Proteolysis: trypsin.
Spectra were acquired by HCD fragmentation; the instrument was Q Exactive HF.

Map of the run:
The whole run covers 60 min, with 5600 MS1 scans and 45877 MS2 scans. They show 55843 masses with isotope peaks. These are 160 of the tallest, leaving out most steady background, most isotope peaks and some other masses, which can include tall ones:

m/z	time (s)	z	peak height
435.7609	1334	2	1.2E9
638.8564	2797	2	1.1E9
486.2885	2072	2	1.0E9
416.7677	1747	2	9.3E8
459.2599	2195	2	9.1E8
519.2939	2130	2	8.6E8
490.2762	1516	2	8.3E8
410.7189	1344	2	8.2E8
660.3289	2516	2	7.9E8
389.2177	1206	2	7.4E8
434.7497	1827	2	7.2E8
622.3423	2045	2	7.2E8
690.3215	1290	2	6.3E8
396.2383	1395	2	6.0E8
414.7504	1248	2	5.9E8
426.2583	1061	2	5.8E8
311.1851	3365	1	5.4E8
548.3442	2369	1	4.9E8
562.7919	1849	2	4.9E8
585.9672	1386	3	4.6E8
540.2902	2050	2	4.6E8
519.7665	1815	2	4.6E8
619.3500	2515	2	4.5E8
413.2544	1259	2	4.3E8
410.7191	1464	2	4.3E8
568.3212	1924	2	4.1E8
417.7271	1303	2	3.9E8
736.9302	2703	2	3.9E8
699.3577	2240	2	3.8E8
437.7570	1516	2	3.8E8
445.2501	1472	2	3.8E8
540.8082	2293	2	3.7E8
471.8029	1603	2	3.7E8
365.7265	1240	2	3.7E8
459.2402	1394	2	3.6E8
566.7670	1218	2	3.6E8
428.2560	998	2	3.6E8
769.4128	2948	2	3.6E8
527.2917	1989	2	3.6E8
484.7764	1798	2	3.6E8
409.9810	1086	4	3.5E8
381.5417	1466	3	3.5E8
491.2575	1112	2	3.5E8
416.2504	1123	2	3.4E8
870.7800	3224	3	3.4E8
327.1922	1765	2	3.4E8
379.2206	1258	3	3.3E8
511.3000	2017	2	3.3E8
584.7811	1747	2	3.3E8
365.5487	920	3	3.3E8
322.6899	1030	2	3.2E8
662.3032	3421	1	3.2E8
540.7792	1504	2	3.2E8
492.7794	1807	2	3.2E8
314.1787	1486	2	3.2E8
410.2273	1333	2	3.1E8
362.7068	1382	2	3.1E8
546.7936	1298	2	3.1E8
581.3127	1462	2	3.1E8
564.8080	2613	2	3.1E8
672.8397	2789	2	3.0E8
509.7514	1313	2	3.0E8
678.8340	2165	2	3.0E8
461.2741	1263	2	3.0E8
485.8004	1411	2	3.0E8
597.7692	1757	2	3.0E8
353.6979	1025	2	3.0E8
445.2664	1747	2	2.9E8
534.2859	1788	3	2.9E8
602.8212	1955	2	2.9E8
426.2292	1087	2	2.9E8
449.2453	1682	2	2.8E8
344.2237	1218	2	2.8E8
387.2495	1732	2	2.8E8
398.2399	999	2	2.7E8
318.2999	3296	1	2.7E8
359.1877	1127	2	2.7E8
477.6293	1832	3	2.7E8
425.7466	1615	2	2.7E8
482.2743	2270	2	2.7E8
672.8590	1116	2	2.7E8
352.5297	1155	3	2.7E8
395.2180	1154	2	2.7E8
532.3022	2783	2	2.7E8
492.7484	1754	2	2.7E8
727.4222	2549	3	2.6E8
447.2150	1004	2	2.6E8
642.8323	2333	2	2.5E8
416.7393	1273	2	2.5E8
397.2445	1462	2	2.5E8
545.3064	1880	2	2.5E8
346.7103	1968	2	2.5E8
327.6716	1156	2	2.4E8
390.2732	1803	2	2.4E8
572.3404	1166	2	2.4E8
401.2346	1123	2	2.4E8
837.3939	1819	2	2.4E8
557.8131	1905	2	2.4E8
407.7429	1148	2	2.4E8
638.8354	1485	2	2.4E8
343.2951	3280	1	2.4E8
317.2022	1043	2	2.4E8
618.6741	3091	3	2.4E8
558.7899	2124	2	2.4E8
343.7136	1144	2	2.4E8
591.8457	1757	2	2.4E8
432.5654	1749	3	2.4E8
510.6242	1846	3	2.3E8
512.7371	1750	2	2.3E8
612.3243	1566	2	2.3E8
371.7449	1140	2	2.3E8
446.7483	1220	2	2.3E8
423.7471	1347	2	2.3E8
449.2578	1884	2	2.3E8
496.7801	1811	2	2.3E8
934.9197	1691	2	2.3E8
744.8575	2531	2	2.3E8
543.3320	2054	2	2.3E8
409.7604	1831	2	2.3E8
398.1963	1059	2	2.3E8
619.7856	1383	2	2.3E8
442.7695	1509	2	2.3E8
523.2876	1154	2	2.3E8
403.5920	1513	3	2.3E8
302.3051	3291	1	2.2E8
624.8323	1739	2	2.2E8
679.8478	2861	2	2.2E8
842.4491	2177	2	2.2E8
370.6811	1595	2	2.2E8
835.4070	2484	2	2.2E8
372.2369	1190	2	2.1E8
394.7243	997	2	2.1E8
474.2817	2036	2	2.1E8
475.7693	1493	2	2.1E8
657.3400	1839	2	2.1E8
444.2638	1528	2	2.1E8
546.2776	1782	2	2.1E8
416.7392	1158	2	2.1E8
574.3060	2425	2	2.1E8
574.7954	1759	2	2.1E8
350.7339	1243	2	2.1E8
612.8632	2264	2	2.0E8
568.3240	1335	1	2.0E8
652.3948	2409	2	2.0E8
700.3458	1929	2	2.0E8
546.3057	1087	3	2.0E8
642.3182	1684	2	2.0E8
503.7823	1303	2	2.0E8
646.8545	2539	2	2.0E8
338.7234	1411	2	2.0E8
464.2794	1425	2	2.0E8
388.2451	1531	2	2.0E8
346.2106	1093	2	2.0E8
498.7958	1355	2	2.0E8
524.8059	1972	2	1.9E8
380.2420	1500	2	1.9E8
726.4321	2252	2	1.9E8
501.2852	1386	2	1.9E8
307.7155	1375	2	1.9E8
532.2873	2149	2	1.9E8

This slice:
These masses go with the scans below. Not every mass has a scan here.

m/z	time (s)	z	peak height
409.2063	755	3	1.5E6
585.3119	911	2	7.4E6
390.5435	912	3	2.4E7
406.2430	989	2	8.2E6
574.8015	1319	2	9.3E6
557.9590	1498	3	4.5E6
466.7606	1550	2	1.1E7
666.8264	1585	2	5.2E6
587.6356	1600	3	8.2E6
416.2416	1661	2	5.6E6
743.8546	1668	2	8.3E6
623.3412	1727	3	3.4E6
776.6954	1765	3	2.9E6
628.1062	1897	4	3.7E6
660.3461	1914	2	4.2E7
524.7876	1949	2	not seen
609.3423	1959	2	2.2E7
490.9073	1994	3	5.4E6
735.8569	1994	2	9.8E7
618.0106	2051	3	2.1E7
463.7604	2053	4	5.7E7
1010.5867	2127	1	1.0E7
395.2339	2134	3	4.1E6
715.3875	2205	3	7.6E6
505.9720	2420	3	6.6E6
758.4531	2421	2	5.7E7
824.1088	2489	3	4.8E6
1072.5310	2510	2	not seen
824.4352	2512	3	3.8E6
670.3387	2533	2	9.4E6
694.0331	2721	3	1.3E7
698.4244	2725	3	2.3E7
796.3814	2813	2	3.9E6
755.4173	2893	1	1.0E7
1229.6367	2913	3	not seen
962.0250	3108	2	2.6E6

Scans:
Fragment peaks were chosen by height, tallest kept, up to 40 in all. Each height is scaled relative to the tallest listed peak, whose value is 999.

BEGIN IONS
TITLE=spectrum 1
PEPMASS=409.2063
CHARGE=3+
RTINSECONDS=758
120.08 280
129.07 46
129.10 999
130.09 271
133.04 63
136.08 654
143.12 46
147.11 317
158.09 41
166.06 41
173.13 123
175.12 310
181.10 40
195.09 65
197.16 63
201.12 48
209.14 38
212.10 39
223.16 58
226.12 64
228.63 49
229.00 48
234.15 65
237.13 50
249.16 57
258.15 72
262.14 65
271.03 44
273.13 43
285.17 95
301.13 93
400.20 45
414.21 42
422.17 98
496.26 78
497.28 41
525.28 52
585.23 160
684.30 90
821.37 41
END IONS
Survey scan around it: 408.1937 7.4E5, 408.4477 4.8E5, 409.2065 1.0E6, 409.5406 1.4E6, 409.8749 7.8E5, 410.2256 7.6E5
Peptide matches:
#1 KIYHVYC(cam)DK	high
Peak identities: y1-H2O at 129.10, y1-NH3 at 130.09, C(cam) immonium at 133.04, Y immonium at 136.08, y1 at 147.11, y2 at 262.14, internal YHV at 400.20, internal IYH at 414.21, y3 at 422.17, b4-NH3 at 525.28, y4 at 585.23, y5 at 684.30

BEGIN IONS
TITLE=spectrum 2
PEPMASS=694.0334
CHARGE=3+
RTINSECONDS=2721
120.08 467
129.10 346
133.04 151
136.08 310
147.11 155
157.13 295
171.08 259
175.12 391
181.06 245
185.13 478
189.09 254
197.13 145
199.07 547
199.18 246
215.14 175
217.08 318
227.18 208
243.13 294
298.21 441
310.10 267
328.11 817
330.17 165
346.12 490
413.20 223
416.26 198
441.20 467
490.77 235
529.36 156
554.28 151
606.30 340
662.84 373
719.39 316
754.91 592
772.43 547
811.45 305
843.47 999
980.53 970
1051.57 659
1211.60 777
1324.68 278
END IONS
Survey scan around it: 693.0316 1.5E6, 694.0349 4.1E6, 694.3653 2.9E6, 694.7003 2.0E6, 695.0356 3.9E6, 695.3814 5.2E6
Peptide matches:
#1 ESELLALLC(cam)AHANEILQR	high
Peak identities: C(cam) immonium at 133.04, internal LA-CO at 157.13, y1 at 175.12, internal LA at 185.13, a2 at 189.09, b2-H2O at 199.07, internal LL-CO at 199.18, internal EL-CO at 215.14, b2 at 217.08, internal LL at 227.18, internal EL at 243.13, internal LLA at 298.21, b3-H2O at 328.11, internal SEL at 330.17, b3 at 346.12, y3 at 416.26, b4-H2O at 441.20, y8++ at 490.77, b5-H2O at 554.28, y10++ at 606.30, y11++ at 662.84, y12++ at 719.39, y13++ at 754.91, y6 at 772.43, y14++ at 811.45, y7 at 843.47, y8 at 980.53, y9 at 1051.57, y10 at 1211.60, y11 at 1324.68

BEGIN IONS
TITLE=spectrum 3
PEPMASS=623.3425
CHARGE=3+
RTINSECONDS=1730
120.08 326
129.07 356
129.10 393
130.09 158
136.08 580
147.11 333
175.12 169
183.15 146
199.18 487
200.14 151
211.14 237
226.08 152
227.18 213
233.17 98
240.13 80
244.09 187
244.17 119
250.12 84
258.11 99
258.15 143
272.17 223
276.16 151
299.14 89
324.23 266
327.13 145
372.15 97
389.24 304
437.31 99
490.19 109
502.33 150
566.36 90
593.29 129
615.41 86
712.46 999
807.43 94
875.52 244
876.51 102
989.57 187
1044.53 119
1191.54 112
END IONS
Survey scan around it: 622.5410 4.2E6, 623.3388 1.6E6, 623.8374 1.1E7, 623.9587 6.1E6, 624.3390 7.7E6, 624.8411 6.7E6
Peptide matches:
#1 ILADGGALIIM(ox)SHMGKPK	low
#2 ILADGGALIIMSHM(ox)GKPK	very low
The doubt is over which residue is modified.
Peak identities for the leading candidate: y1-H2O at 129.10, y1-NH3 at 130.09, y1 at 147.11, a2 at 199.18, b2 at 227.18, y2 at 244.17, y9 at 1044.53
Apparently also in the isolation window: GAENYPLIIEK (2+, m/z 623.84): b2 at 129.07, b3 at 258.11, y2 at 276.16, b4 at 372.15, y3 at 389.24, y4 at 502.33, y6 at 712.46, y7 at 875.52, y8 at 989.57

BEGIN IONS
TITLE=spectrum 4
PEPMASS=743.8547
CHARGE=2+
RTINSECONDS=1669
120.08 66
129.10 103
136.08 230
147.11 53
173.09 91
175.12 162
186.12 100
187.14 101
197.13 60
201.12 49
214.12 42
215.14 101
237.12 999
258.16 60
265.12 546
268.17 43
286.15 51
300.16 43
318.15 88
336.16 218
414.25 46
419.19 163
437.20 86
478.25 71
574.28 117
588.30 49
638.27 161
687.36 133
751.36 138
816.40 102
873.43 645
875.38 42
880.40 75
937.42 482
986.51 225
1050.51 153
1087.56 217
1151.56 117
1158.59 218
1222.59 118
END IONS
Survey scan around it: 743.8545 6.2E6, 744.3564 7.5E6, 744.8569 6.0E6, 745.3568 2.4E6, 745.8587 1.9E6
Peptide matches:
#1 TYATLGEIC(cam)GVM(ox)R	high
Peak identities: Y immonium at 136.08, internal AT at 173.09, y1 at 175.12, internal TL-CO at 187.14, internal TL-H2O at 197.13, internal TL at 215.14, a2 at 237.12, y2-CH4SO at 258.16, b2 at 265.12, internal LGE at 300.16, b3-H2O at 318.15, b3 at 336.16, y4-CH4SO at 414.25, b4-H2O at 419.19, b4 at 437.20, y4 at 478.25, y5-CH4SO at 574.28, y5 at 638.27, y6-CH4SO at 687.36, y6 at 751.36, y7-CH4SO at 816.40, y8-CH4SO at 873.43, y7 at 880.40, y8 at 937.42, y9-CH4SO at 986.51, y9 at 1050.51, y10-CH4SO at 1087.56, y10 at 1151.56, y11-CH4SO at 1158.59, y11 at 1222.59

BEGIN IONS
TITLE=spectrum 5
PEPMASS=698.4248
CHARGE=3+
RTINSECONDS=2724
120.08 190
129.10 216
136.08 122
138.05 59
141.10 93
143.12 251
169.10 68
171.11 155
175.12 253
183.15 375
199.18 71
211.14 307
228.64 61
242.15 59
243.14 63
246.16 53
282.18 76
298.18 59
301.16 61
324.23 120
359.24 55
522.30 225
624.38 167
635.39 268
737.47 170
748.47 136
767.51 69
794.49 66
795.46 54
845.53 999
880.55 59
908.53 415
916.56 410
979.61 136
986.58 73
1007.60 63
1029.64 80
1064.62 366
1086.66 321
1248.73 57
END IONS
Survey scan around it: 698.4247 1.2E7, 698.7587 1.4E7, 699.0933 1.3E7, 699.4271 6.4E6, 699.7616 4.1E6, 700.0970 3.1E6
Peptide matches:
#1 SGRPLLIGGGVGIAPLIYLAR	high
Peak identities: Y immonium at 136.08, internal AP-CO at 141.10, internal IG-CO at 143.12, internal AP at 169.10, internal IG at 171.11, y1 at 175.12, internal PL-CO at 183.15, internal PL at 211.14, internal GIA at 242.15, y2 at 246.16, internal IAP at 282.18, b3 at 301.16, internal PLL at 324.23, y3 at 359.24, y4 at 522.30, b6 at 624.38, y5 at 635.39, b7 at 737.47, y6 at 748.47, b8 at 794.49, y7 at 845.53, b10 at 908.53, y8 at 916.56, a11 at 979.61, b11 at 1007.60, y9 at 1029.64, b12 at 1064.62, y10 at 1086.66, b14 at 1248.73

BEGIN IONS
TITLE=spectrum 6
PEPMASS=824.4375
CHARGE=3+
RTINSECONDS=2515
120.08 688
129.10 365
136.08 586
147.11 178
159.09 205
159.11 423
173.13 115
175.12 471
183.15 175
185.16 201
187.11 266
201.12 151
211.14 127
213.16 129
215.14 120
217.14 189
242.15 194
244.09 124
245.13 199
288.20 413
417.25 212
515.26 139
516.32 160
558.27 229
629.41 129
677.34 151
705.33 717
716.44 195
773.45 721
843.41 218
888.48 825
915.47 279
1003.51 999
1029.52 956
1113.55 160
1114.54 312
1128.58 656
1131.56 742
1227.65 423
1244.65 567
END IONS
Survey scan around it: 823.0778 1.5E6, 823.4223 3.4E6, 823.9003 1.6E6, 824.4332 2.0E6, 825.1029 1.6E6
Peptide matches:
#1 SVYAHFPINVVIQDN(deam)GSLVEIR	high
Peak identities: F immonium at 120.08, Y immonium at 136.08, a2 at 159.11, internal SL-CO at 173.13, y1 at 175.12, internal PI-CO at 183.15, internal VI-CO at 185.16, b2 at 187.11, internal SL at 201.12, internal PI at 211.14, internal VI at 213.16, internal IQ at 242.15, internal QD at 244.09, y2 at 288.20, y3 at 417.25, b9++ at 515.26, b5 at 558.27, a6 at 677.34, b6 at 705.33, y6 at 716.44, y7 at 773.45, y8 at 888.48, b8 at 915.47, y9 at 1003.51, b9 at 1029.52, y10-H2O at 1113.55, y10-NH3 at 1114.54, b10 at 1128.58, y10 at 1131.56, b11 at 1227.65, y11 at 1244.65

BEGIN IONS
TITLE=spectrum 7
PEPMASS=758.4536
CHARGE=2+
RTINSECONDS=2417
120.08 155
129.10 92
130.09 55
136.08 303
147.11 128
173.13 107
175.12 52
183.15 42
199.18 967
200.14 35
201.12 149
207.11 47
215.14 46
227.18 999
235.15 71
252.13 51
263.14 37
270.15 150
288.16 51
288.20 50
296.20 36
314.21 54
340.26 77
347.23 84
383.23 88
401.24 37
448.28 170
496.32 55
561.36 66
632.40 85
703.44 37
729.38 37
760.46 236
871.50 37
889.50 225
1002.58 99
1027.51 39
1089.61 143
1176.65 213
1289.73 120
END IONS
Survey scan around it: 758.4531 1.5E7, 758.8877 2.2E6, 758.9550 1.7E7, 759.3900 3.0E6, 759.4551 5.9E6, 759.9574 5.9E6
Peptide matches:
#1 ILLSSLEGAAITSIK	high
Peak identities: y1-H2O at 129.10, y1-NH3 at 130.09, y1 at 147.11, internal LS-CO at 173.13, a2 at 199.18, internal LS at 201.12, internal IT at 215.14, b2 at 227.18, internal LLS-H2O at 296.20, internal LLS at 314.21, b3 at 340.26, y3 at 347.23, internal LLSS at 401.24, y4 at 448.28, b5-H2O at 496.32, y5 at 561.36, y6 at 632.40, y7 at 703.44, y8 at 760.46, y9 at 889.50, y10 at 1002.58, y11 at 1089.61, y12 at 1176.65, y13 at 1289.73

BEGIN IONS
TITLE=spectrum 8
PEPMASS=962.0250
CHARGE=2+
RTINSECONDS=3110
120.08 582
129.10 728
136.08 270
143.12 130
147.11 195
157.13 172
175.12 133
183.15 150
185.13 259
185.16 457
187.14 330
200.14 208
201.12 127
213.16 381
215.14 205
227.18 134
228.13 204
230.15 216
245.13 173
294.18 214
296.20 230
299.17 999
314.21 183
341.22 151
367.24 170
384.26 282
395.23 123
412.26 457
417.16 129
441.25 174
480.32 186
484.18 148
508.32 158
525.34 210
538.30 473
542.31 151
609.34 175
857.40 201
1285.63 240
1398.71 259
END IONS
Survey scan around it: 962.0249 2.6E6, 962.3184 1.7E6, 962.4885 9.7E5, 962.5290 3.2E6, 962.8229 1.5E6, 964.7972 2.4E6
Peptide matches: no reliable match

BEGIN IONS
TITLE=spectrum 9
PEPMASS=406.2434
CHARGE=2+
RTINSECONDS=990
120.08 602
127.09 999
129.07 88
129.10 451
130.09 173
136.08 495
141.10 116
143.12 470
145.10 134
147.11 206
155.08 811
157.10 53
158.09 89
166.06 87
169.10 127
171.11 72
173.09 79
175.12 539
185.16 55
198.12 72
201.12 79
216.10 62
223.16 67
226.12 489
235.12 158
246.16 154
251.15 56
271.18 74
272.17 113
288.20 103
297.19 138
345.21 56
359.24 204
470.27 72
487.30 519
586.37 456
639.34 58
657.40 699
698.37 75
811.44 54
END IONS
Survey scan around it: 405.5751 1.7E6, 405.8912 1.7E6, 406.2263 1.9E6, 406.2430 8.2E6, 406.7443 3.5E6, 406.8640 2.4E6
Peptide matches:
#1 GPAVQALR	high
Peak identities: a2 at 127.09, internal PA-CO at 141.10, internal AV-CO at 143.12, b2 at 155.08, y1-NH3 at 158.09, internal PA at 169.10, internal AV at 171.11, y1 at 175.12, a3 at 198.12, b3 at 226.12, y2-NH3 at 271.18, y2 at 288.20, y3 at 359.24, y4-NH3 at 470.27, y4 at 487.30, y5 at 586.37, y6 at 657.40

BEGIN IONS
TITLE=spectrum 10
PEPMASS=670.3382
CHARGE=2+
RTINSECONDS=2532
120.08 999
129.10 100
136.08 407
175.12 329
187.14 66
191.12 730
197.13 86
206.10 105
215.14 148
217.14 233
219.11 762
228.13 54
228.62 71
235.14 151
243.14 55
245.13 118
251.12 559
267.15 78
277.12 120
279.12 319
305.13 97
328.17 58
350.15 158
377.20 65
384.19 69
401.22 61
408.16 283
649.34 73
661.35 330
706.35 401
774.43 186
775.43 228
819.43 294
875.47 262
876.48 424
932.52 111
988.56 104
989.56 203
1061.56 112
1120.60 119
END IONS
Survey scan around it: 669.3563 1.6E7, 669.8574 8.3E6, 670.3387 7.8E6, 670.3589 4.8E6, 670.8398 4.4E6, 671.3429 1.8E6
Peptide matches:
#1 MFEILGFTPER	high
Peak identities: F immonium at 120.08, y1 at 175.12, internal EI-CO at 215.14, internal EI at 243.14, a2 at 251.12, internal FE at 277.12, b2 at 279.12, y3-NH3 at 384.19, y3 at 401.22, b3 at 408.16, y5 at 649.34, y6 at 706.35, y7 at 819.43, y8 at 932.52, y9 at 1061.56
Apparently also in the isolation window: AFMLTIGNLAMR (2+, m/z 669.36): b2 at 219.11, b3 at 350.15, y3 at 377.20, y6 at 661.35, y7 at 774.43, y8 at 875.47, y9 at 988.56

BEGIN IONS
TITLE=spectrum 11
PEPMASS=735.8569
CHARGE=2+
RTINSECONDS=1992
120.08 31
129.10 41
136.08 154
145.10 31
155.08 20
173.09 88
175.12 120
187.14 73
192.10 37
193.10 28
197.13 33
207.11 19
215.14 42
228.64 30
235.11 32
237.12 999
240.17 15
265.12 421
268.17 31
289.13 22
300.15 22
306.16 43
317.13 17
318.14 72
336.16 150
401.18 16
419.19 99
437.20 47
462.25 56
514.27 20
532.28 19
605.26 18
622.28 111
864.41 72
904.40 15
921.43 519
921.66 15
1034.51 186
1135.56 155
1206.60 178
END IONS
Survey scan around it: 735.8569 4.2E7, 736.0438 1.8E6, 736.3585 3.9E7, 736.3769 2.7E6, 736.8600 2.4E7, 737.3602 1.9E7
Relative to scan 4, the neutral mass is about 16.00 Da lighter. The peaks in common include that scan's b2, b3, b4 and y1. Moved by the same mass: that scan's y4 to 462.25, y5 to 622.28, y7 to 864.41, y8 to 921.43, y9 to 1034.51.
Peptide matches:
#1 TYATLGEIC(cam)GVMR	high
Peak identities: Y immonium at 136.08, internal AT-CO at 145.10, internal AT-H2O at 155.08, internal AT at 173.09, y1 at 175.12, internal TL-CO at 187.14, internal TL-H2O at 197.13, internal YA-CO at 207.11, internal TL at 215.14, internal YA at 235.11, a2 at 237.12, b2 at 265.12, y2-NH3 at 289.13, internal LGE at 300.15, y2 at 306.16, internal C(cam)GV at 317.13, b3-H2O at 318.14, b3 at 336.16, b4-H2O at 419.19, b4 at 437.20, y4 at 462.25, b5-H2O at 532.28, y5 at 622.28, y7 at 864.41, y8-NH3 at 904.40, y8 at 921.43, y9 at 1034.51, y10 at 1135.56, y11 at 1206.60

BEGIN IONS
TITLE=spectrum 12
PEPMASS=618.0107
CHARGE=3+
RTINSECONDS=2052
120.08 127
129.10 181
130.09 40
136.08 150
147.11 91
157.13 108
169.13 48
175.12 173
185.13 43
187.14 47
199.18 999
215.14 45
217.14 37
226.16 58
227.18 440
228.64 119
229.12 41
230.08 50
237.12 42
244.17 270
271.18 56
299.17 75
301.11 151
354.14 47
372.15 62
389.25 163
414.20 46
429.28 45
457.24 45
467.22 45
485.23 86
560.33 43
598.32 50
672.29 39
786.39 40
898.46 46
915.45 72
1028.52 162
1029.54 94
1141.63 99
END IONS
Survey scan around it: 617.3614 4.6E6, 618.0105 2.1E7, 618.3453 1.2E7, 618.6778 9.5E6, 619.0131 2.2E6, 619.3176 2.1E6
Peptide matches:
#1 ILADGGALIIMSHMGKPK	high
Peak identities: y1-H2O at 129.10, y1-NH3 at 130.09, y1 at 147.11, internal LA-CO at 157.13, internal LA at 185.13, a2 at 199.18, y2-H2O at 226.16, b2 at 227.18, internal DGG at 230.08, y2 at 244.17, internal GGAL at 299.17, internal ADGG at 301.11, y4 at 429.28, y5 at 560.33, b7 at 598.32, y8 at 915.45, y9 at 1028.52, y10 at 1141.63

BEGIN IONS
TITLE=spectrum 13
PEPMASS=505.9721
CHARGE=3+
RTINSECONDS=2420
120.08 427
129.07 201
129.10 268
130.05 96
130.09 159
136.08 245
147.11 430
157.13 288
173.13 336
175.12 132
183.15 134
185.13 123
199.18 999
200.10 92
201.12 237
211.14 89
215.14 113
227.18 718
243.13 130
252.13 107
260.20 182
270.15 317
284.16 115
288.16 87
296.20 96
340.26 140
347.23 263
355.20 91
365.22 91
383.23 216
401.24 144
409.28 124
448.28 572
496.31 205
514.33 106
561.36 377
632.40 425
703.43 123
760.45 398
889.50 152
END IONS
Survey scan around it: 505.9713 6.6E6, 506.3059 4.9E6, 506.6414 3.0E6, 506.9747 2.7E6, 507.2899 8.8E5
Same neutral mass as scan 7, at another charge and at about the same time. Shared peaks include that scan's y1, y3, y4, y5, y6, y7, y8 and y9.
Peptide matches:
#1 ILLSSLEGAAITSIK	high
Peak identities: internal GA at 129.07, y1-H2O at 129.10, y1-NH3 at 130.09, y1 at 147.11, internal AI-CO at 157.13, internal LS-CO at 173.13, internal AI at 185.13, a2 at 199.18, internal GAA at 200.10, internal LS at 201.12, internal IT at 215.14, b2 at 227.18, internal LE at 243.13, y2 at 260.20, internal LSS-H2O at 270.15, internal LSS at 288.16, b3 at 340.26, y3 at 347.23, internal LLSS at 401.24, b4-H2O at 409.28, y4 at 448.28, b5-H2O at 496.31, b5 at 514.33, y5 at 561.36, y6 at 632.40, y7 at 703.43, y8 at 760.45, y9 at 889.50

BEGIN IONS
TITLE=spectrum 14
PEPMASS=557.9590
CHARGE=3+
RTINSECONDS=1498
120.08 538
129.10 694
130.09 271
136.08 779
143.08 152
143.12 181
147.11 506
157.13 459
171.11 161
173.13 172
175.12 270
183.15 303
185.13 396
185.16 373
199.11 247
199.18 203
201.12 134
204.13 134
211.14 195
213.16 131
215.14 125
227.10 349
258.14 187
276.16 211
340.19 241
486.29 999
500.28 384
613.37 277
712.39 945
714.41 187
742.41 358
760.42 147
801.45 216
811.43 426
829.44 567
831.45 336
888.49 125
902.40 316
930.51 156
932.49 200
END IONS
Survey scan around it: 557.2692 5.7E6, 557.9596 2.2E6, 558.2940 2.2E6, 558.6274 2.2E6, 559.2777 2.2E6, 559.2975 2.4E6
Peptide matches:
#1 LRTEIESMPEPIEK	high
Peak identities: y1-H2O at 129.10, y1-NH3 at 130.09, y1 at 147.11, y2-H2O at 258.14, y2 at 276.16, internal EPI at 340.19, y4 at 486.29, b4 at 500.28, b5 at 613.37, y6 at 712.39, b6 at 742.41, a7 at 801.45, b7-H2O at 811.43, b7 at 829.44

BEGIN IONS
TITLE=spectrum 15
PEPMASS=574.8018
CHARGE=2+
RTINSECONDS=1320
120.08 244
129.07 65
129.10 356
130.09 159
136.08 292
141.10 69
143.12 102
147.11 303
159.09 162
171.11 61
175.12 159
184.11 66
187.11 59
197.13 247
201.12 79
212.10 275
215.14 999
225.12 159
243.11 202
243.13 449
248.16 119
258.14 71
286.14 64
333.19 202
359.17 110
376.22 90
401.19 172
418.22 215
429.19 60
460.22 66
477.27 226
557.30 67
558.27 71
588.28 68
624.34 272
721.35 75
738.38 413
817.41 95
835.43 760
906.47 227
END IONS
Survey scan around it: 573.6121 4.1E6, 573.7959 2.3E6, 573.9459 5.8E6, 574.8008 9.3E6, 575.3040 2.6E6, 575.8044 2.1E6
Peptide matches:
#1 ELAPNFTQTK	high
Peak identities: F immonium at 120.08, y1-H2O at 129.10, y1-NH3 at 130.09, y1 at 147.11, internal PN-CO at 184.11, internal PN at 212.10, a2 at 215.14, b2-H2O at 225.12, b2 at 243.13, y2 at 248.16, internal PNF at 359.17, y3 at 376.22, y7++ at 418.22, internal PNFT at 460.22, y4 at 477.27, internal PNFTQ at 588.28, y5 at 624.34, y6-NH3 at 721.35, y6 at 738.38, y7 at 835.43, y8 at 906.47

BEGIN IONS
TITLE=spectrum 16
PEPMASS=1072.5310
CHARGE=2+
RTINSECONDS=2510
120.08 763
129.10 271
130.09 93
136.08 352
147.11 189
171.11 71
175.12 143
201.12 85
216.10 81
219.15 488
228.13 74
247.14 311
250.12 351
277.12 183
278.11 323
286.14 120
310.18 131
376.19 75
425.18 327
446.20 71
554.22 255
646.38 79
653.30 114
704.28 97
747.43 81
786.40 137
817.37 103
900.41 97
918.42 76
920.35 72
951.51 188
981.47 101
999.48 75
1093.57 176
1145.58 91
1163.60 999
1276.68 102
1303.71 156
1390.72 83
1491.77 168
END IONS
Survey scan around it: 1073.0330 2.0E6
Peptide matches: unknown

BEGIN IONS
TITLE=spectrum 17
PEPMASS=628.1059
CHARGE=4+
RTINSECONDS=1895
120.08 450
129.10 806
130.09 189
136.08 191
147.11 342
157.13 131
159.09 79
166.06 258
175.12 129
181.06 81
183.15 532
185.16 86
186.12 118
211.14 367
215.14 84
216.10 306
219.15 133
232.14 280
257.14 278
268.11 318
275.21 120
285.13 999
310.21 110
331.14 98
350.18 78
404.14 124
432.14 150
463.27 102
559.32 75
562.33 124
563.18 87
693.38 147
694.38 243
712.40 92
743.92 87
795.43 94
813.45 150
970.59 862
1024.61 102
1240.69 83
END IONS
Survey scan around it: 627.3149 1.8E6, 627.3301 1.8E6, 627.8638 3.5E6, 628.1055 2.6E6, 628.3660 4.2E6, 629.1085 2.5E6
Peptide matches:
#1 SQGKPLTTPIVFTDGSHIELLKK	fairly high
Peak identities: F immonium at 120.08, y1-H2O at 129.10, y1-NH3 at 130.09, y1 at 147.11, b2 at 216.10, y2 at 275.21, internal PIV at 310.21, y12++ at 694.38, b7 at 712.40, y13++ at 743.92, b8-H2O at 795.43, b8 at 813.45, y9 at 1024.61, y11 at 1240.69

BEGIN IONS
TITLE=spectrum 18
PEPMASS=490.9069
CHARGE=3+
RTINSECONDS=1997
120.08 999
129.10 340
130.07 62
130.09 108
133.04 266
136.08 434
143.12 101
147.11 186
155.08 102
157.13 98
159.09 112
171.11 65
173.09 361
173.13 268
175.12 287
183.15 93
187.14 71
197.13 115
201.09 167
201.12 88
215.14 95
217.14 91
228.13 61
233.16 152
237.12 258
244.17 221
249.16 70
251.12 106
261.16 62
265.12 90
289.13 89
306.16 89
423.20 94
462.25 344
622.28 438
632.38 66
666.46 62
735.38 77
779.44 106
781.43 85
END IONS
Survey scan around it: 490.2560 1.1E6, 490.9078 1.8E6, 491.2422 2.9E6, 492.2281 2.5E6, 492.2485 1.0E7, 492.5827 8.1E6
Same neutral mass as scan 11, in a different charge state and at about the same time. The peaks in common include scan 11's b2, y1, y2, y4 and y5.
Peptide matches:
#1 TYATLGEIC(cam)GVMR	fairly high
Peak identities: C(cam) immonium at 133.04, Y immonium at 136.08, y1 at 175.12, a2 at 237.12, b2 at 265.12, y2-NH3 at 289.13, y2 at 306.16, y4 at 462.25, y5 at 622.28

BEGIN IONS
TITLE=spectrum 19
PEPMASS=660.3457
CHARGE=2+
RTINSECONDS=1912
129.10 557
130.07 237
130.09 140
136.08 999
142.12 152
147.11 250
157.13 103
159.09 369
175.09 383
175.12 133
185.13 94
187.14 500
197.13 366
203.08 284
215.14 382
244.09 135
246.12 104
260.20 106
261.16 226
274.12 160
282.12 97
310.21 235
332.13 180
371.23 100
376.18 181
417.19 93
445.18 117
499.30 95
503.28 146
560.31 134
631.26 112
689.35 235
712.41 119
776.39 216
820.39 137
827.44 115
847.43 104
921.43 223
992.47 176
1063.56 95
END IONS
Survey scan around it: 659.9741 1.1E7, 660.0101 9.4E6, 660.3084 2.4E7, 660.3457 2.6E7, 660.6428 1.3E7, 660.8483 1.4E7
Peptide matches:
#1 LTLATMEAIDGGK	high
Peak identities: y1-H2O at 129.10, y1-NH3 at 130.09, y1 at 147.11, a2 at 187.14, b2-H2O at 197.13, b2 at 215.14, y3 at 261.16, b3-H2O at 310.21, internal MEA at 332.13, y4 at 376.18, y6 at 560.31, y7 at 689.35, y8 at 820.39, y9 at 921.43, y10 at 992.47

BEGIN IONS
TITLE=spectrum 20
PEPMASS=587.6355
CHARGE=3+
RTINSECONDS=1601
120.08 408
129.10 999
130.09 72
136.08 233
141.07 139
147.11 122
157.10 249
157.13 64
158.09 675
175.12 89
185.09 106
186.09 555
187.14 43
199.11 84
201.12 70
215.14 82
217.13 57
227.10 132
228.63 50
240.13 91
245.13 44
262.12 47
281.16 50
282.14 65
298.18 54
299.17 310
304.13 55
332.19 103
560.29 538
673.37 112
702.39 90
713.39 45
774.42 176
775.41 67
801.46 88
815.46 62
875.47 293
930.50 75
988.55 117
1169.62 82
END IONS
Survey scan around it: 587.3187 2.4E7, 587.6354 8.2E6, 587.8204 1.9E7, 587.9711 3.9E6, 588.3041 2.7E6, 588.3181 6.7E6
Peptide matches:
#1 GVSSFNPEQEAQALRK	medium
Peak identities: F immonium at 120.08, a2 at 129.10, y1-NH3 at 130.09, y1 at 147.11, b2 at 157.10, y7 at 815.46, y10 at 1169.62

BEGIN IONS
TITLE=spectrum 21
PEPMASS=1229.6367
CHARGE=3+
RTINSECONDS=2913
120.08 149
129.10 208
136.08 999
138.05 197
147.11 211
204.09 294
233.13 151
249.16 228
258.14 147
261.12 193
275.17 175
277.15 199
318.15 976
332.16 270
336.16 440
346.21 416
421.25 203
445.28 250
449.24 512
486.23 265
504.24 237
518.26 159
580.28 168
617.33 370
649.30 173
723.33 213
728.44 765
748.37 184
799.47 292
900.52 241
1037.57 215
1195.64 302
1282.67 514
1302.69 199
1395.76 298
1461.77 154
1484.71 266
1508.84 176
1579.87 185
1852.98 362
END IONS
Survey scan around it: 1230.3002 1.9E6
Peptide matches:
#1 ATYLMSVETAQGLLNEIGSEALLSGTHTAPSVVAQK	fairly high
Peak identities: y1-H2O at 129.10, Y immonium at 136.08, y1 at 147.11, internal YL-CO at 249.16, y2-NH3 at 258.14, y2 at 275.17, internal YL at 277.15, b3-H2O at 318.15, internal LMS at 332.16, b3 at 336.16, y3 at 346.21, a4 at 421.25, y4 at 445.28, b4 at 449.24, b5 at 580.28, b6-H2O at 649.30, y7 at 728.44, b7-H2O at 748.37, y8 at 799.47, y9 at 900.52, y10 at 1037.57, y12 at 1195.64, y13 at 1282.67, y14 at 1395.76, y15 at 1508.84, y16 at 1579.87, y19 at 1852.98

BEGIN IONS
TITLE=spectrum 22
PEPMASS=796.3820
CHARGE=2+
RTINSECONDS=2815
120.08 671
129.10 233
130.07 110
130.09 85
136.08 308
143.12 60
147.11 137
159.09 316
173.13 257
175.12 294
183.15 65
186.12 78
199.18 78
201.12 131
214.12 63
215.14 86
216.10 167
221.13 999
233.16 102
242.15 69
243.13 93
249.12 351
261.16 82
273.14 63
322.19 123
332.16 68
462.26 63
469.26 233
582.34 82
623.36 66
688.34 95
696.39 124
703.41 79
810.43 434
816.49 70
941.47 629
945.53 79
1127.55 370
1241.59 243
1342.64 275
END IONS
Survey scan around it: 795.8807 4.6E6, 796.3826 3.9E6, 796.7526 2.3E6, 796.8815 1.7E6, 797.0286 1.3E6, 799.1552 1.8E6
Peptide matches:
#1 TFTNWMNNIFFR isolated at M+1	high
Peak identities: F immonium at 120.08, W immonium at 159.09, y1 at 175.12, internal TN at 216.10, a2 at 221.13, internal IF-CO at 233.16, b2 at 249.12, internal IF at 261.16, y2 at 322.19, b3-H2O at 332.16, y3 at 469.26, y4 at 582.34, y5 at 696.39, y6 at 810.43, y7 at 941.47, y8 at 1127.55, y9 at 1241.59, y10 at 1342.64

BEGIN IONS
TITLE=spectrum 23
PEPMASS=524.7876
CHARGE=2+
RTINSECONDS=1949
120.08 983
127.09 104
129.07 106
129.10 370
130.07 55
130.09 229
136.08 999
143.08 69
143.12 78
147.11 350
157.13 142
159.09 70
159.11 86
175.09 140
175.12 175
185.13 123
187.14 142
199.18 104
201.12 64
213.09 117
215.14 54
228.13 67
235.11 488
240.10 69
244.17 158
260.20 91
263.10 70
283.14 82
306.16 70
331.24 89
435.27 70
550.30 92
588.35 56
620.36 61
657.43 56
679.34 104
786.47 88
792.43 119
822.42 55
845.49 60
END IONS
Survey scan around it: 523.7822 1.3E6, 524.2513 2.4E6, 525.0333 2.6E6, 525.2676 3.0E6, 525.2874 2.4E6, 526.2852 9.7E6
Peptide matches:
#1 DFENIVAIK	high
Peak identities: F immonium at 120.08, y1-H2O at 129.10, y1-NH3 at 130.09, y1 at 147.11, a2 at 235.11, y2 at 260.20, b2 at 263.10, y3 at 331.24, y6 at 657.43, y7 at 786.47

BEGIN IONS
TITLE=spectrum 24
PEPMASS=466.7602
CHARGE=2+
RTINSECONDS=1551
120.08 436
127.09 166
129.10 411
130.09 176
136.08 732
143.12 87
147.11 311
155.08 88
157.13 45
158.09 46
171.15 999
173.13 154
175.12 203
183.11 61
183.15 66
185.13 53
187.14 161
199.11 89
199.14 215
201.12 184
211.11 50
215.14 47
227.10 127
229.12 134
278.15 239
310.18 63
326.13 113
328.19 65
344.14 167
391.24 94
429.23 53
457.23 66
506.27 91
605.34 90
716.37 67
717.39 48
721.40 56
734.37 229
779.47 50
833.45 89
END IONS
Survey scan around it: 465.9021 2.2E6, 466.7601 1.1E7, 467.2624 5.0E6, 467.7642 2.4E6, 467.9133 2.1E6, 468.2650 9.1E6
Peptide matches:
#1 VVEVDIMK	high
Peak identities: y1-H2O at 129.10, y1-NH3 at 130.09, y1 at 147.11, a2 at 171.15, b2 at 199.14, internal VE-CO at 201.12, internal VE-H2O at 211.11, internal VE at 229.12, y2 at 278.15, b3-H2O at 310.18, internal EVD-H2O at 326.13, b3 at 328.19, internal EVD at 344.14, y3 at 391.24, internal EVDI at 457.23, y4 at 506.27, y5 at 605.34, y6-H2O at 716.37, y6 at 734.37, y7 at 833.45

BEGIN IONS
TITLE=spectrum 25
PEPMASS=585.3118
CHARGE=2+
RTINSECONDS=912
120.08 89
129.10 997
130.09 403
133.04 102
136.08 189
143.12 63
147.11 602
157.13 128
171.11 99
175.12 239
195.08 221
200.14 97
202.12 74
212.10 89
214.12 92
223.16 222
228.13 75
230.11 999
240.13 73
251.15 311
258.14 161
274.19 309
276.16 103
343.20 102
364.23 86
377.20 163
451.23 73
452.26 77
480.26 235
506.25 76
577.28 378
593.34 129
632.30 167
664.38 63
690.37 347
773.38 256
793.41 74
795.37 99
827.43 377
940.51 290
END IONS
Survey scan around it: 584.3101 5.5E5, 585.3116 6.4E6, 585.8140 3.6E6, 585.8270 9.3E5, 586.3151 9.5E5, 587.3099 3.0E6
Peptide matches:
#1 TQLHIAETEK	high
Peak identities: y1-H2O at 129.10, y1-NH3 at 130.09, y1 at 147.11, a2 at 202.12, b2-H2O at 212.10, internal LH-CO at 223.16, b2 at 230.11, internal LH at 251.15, y2-H2O at 258.14, y2 at 276.16, b3 at 343.20, internal LHI at 364.23, y3 at 377.20, internal HIAE at 451.23, a4 at 452.26, b4 at 480.26, y4 at 506.25, y5 at 577.28, b5 at 593.34, b6 at 664.38, y6 at 690.37, y7 at 827.43, y8 at 940.51

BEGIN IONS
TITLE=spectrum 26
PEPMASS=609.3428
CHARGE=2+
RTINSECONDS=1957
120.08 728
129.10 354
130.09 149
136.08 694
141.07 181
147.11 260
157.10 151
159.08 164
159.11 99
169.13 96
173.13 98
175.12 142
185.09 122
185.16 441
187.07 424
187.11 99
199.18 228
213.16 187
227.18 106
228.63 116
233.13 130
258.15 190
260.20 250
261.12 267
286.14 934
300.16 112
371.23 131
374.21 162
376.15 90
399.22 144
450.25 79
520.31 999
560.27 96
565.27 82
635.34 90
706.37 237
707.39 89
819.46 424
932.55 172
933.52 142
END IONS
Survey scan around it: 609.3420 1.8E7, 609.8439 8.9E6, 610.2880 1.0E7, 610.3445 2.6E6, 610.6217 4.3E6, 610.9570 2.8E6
Peptide matches:
#1 ADVIIADPYLK	high
Peak identities: y1-H2O at 129.10, y1-NH3 at 130.09, Y immonium at 136.08, y1 at 147.11, a2 at 159.08, internal VI-CO at 185.16, b2 at 187.07, internal II-CO at 199.18, internal VI at 213.16, internal II at 227.18, internal PY-CO at 233.13, a3 at 258.15, y2 at 260.20, internal PY at 261.12, b3 at 286.14, internal IAD at 300.16, a4 at 371.23, internal DPY at 376.15, b4 at 399.22, y4 at 520.31, y5 at 635.34, y6 at 706.37, y7 at 819.46, y8 at 932.55

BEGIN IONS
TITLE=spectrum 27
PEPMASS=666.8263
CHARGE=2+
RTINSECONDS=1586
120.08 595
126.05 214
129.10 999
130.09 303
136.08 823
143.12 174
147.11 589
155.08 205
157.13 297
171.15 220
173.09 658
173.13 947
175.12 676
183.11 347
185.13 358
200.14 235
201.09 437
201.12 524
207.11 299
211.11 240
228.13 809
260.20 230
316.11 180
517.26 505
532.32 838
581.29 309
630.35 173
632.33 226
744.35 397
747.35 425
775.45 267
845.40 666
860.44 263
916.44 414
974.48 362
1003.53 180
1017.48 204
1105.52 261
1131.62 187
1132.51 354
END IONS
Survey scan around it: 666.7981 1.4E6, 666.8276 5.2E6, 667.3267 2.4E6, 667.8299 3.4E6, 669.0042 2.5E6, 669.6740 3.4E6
Peptide matches:
#1 LNMNIDNEELK	high
Peak identities: y1-H2O at 129.10, y1-NH3 at 130.09, y1 at 147.11, a2 at 200.14, b2-NH3 at 211.11, b2 at 228.13, y2 at 260.20, y5 at 632.33, y6 at 747.35, y7 at 860.44, y8 at 974.48, y9 at 1105.52

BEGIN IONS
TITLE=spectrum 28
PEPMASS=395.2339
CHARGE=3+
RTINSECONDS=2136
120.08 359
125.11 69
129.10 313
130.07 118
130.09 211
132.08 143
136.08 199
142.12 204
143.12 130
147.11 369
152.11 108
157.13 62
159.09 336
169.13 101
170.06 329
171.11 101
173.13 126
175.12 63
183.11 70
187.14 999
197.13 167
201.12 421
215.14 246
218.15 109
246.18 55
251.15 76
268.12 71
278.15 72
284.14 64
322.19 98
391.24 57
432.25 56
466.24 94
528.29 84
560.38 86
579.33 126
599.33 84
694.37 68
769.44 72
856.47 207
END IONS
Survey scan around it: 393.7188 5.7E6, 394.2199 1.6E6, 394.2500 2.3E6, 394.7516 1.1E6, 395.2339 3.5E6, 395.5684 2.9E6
Peptide matches:
#1 LTLSGLAHLMK	high
Peak identities: y1-H2O at 129.10, y1-NH3 at 130.09, y1 at 147.11, a2 at 187.14, b2-H2O at 197.13, b2 at 215.14, y2 at 278.15, internal LAH at 322.19, y3 at 391.24, y4 at 528.29, y5 at 599.33, y7 at 769.44, y8 at 856.47

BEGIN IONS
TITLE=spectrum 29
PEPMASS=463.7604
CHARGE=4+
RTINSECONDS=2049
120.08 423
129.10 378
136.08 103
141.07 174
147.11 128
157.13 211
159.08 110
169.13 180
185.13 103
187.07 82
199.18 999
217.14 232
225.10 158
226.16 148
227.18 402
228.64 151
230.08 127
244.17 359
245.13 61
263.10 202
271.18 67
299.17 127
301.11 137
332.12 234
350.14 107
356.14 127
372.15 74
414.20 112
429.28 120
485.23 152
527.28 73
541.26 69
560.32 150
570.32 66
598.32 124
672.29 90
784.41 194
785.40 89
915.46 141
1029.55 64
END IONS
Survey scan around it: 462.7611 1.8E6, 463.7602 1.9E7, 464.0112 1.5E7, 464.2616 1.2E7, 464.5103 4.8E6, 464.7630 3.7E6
Same neutral mass as scan 12, at another charge and at about the same time. Recurring here: that scan's b2, b7, y1, y2, y4, y5 and y8.
Peptide matches:
#1 ILADGGALIIMSHMGKPK	high
Peak identities: y1-H2O at 129.10, y1 at 147.11, a2 at 199.18, y2-H2O at 226.16, b2 at 227.18, internal DGG at 230.08, y2 at 244.17, internal GGAL at 299.17, internal ADGG at 301.11, internal MSH at 356.14, y4 at 429.28, b6 at 527.28, y5 at 560.32, a7 at 570.32, b7 at 598.32, y7 at 784.41, y8 at 915.46

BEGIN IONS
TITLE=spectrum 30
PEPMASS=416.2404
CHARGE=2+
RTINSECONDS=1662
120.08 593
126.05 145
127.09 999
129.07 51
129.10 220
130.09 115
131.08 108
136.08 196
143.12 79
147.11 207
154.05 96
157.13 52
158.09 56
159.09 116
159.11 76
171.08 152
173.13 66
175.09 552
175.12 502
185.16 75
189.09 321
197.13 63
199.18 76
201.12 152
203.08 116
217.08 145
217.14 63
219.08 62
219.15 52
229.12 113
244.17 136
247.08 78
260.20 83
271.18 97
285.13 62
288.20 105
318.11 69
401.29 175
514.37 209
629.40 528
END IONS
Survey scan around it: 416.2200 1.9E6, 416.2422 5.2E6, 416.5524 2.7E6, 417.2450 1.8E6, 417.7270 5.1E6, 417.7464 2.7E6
Peptide matches:
#1 AMDIIIR	fairly high
Peak identities: y1-NH3 at 158.09, a2 at 175.09, y1 at 175.12, b2 at 203.08, y2-NH3 at 271.18, y2 at 288.20, b3 at 318.11, y3 at 401.29, y4 at 514.37, y5 at 629.40

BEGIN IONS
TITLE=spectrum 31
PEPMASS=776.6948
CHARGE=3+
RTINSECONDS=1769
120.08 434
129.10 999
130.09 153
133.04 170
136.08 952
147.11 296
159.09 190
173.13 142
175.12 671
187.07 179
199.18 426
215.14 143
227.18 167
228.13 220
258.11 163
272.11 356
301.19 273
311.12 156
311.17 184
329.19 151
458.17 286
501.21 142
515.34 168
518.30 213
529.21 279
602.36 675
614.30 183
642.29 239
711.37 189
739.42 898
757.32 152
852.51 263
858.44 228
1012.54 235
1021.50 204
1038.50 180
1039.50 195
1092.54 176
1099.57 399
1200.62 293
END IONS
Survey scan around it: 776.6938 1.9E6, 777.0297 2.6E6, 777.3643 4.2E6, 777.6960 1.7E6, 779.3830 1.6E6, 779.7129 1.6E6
Peptide matches:
#1 C(pyrocam)KGEALDANDATSC(cam)IHSLNIR	medium
Peak identities: C(cam) immonium at 133.04, y1 at 175.12, internal GE at 187.07, internal LN at 228.13, internal GEA at 258.11, b2 at 272.11, b3-H2O at 311.12, b4 at 458.17, y4 at 515.34, b5 at 529.21, y5 at 602.36, a6 at 614.30, b6 at 642.29, y6 at 739.42, b7 at 757.32, y7 at 852.51, y8 at 1012.54, y9 at 1099.57, y10 at 1200.62

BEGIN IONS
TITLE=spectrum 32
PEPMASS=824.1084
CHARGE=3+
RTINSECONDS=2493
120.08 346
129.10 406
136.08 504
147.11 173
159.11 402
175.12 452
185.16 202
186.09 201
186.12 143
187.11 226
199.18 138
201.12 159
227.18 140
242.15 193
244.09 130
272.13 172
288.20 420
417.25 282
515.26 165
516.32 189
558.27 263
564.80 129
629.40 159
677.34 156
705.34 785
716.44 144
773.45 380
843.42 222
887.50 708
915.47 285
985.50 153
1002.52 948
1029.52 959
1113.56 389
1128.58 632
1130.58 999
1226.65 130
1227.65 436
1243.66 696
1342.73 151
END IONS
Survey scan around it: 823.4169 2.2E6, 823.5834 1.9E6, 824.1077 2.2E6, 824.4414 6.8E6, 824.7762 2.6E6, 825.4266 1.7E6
Against scan 6, this peptide measures about 0.99 Da lighter. The peaks in common include scan 6's b9++, b10, b11, y1, y2, y3, y6 and y7. Moved by the same mass: that scan's y8 to 887.50, y9 to 1002.52, y10 to 1130.58, y11 to 1243.66.
Peptide matches:
#1 SVYAHFPINVVIQDNGSLVEIR	high
Peak identities: F immonium at 120.08, Y immonium at 136.08, a2 at 159.11, y1 at 175.12, b2 at 187.11, internal SL at 201.12, internal IQ at 242.15, internal QD at 244.09, y2 at 288.20, y3 at 417.25, b9++ at 515.26, b5 at 558.27, b10++ at 564.80, y5 at 629.40, a6 at 677.34, b6 at 705.34, y6 at 716.44, y7 at 773.45, y8 at 887.50, b8 at 915.47, y9-NH3 at 985.50, y9 at 1002.52, b9 at 1029.52, y10-NH3 at 1113.56, b10 at 1128.58, y10 at 1130.58, y11-NH3 at 1226.65, b11 at 1227.65, y11 at 1243.66, y12 at 1342.73

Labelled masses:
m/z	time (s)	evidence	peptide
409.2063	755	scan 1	KIYHVYC(cam)DK
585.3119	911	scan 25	TQLHIAETEK
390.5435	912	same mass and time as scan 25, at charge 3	TQLHIAETEK
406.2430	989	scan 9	GPAVQALR
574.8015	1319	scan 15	ELAPNFTQTK
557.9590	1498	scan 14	LRTEIESMPEPIEK
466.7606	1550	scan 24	VVEVDIMK
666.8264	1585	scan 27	LNMNIDNEELK
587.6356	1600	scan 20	GVSSFNPEQEAQALRK (uncertain)
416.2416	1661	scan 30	AMDIIIR
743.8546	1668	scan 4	TYATLGEIC(cam)GVM(ox)R
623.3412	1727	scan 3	ILADGGALIIM(ox)SHMGKPK (only a guess)
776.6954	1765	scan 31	C(pyrocam)KGEALDANDATSC(cam)IHSLNIR (uncertain)
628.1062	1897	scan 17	SQGKPLTTPIVFTDGSHIELLKK
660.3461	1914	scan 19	LTLATMEAIDGGK
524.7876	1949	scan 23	DFENIVAIK
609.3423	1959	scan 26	ADVIIADPYLK
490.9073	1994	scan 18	TYATLGEIC(cam)GVMR
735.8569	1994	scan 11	TYATLGEIC(cam)GVMR
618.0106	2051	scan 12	ILADGGALIIMSHMGKPK
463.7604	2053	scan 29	ILADGGALIIMSHMGKPK
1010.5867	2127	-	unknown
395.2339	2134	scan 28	LTLSGLAHLMK
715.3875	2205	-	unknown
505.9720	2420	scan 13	ILLSSLEGAAITSIK
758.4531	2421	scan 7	ILLSSLEGAAITSIK
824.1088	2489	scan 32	SVYAHFPINVVIQDNGSLVEIR
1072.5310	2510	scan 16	unknown
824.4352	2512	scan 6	SVYAHFPINVVIQDN(deam)GSLVEIR
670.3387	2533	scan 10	MFEILGFTPER
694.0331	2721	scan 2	ESELLALLC(cam)AHANEILQR
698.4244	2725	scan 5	SGRPLLIGGGVGIAPLIYLAR
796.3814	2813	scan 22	TFTNWMNNIFFR isolated at M+1
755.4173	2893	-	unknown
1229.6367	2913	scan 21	ATYLMSVETAQGLLNEIGSEALLSGTHTAPSVVAQK
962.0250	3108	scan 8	unknown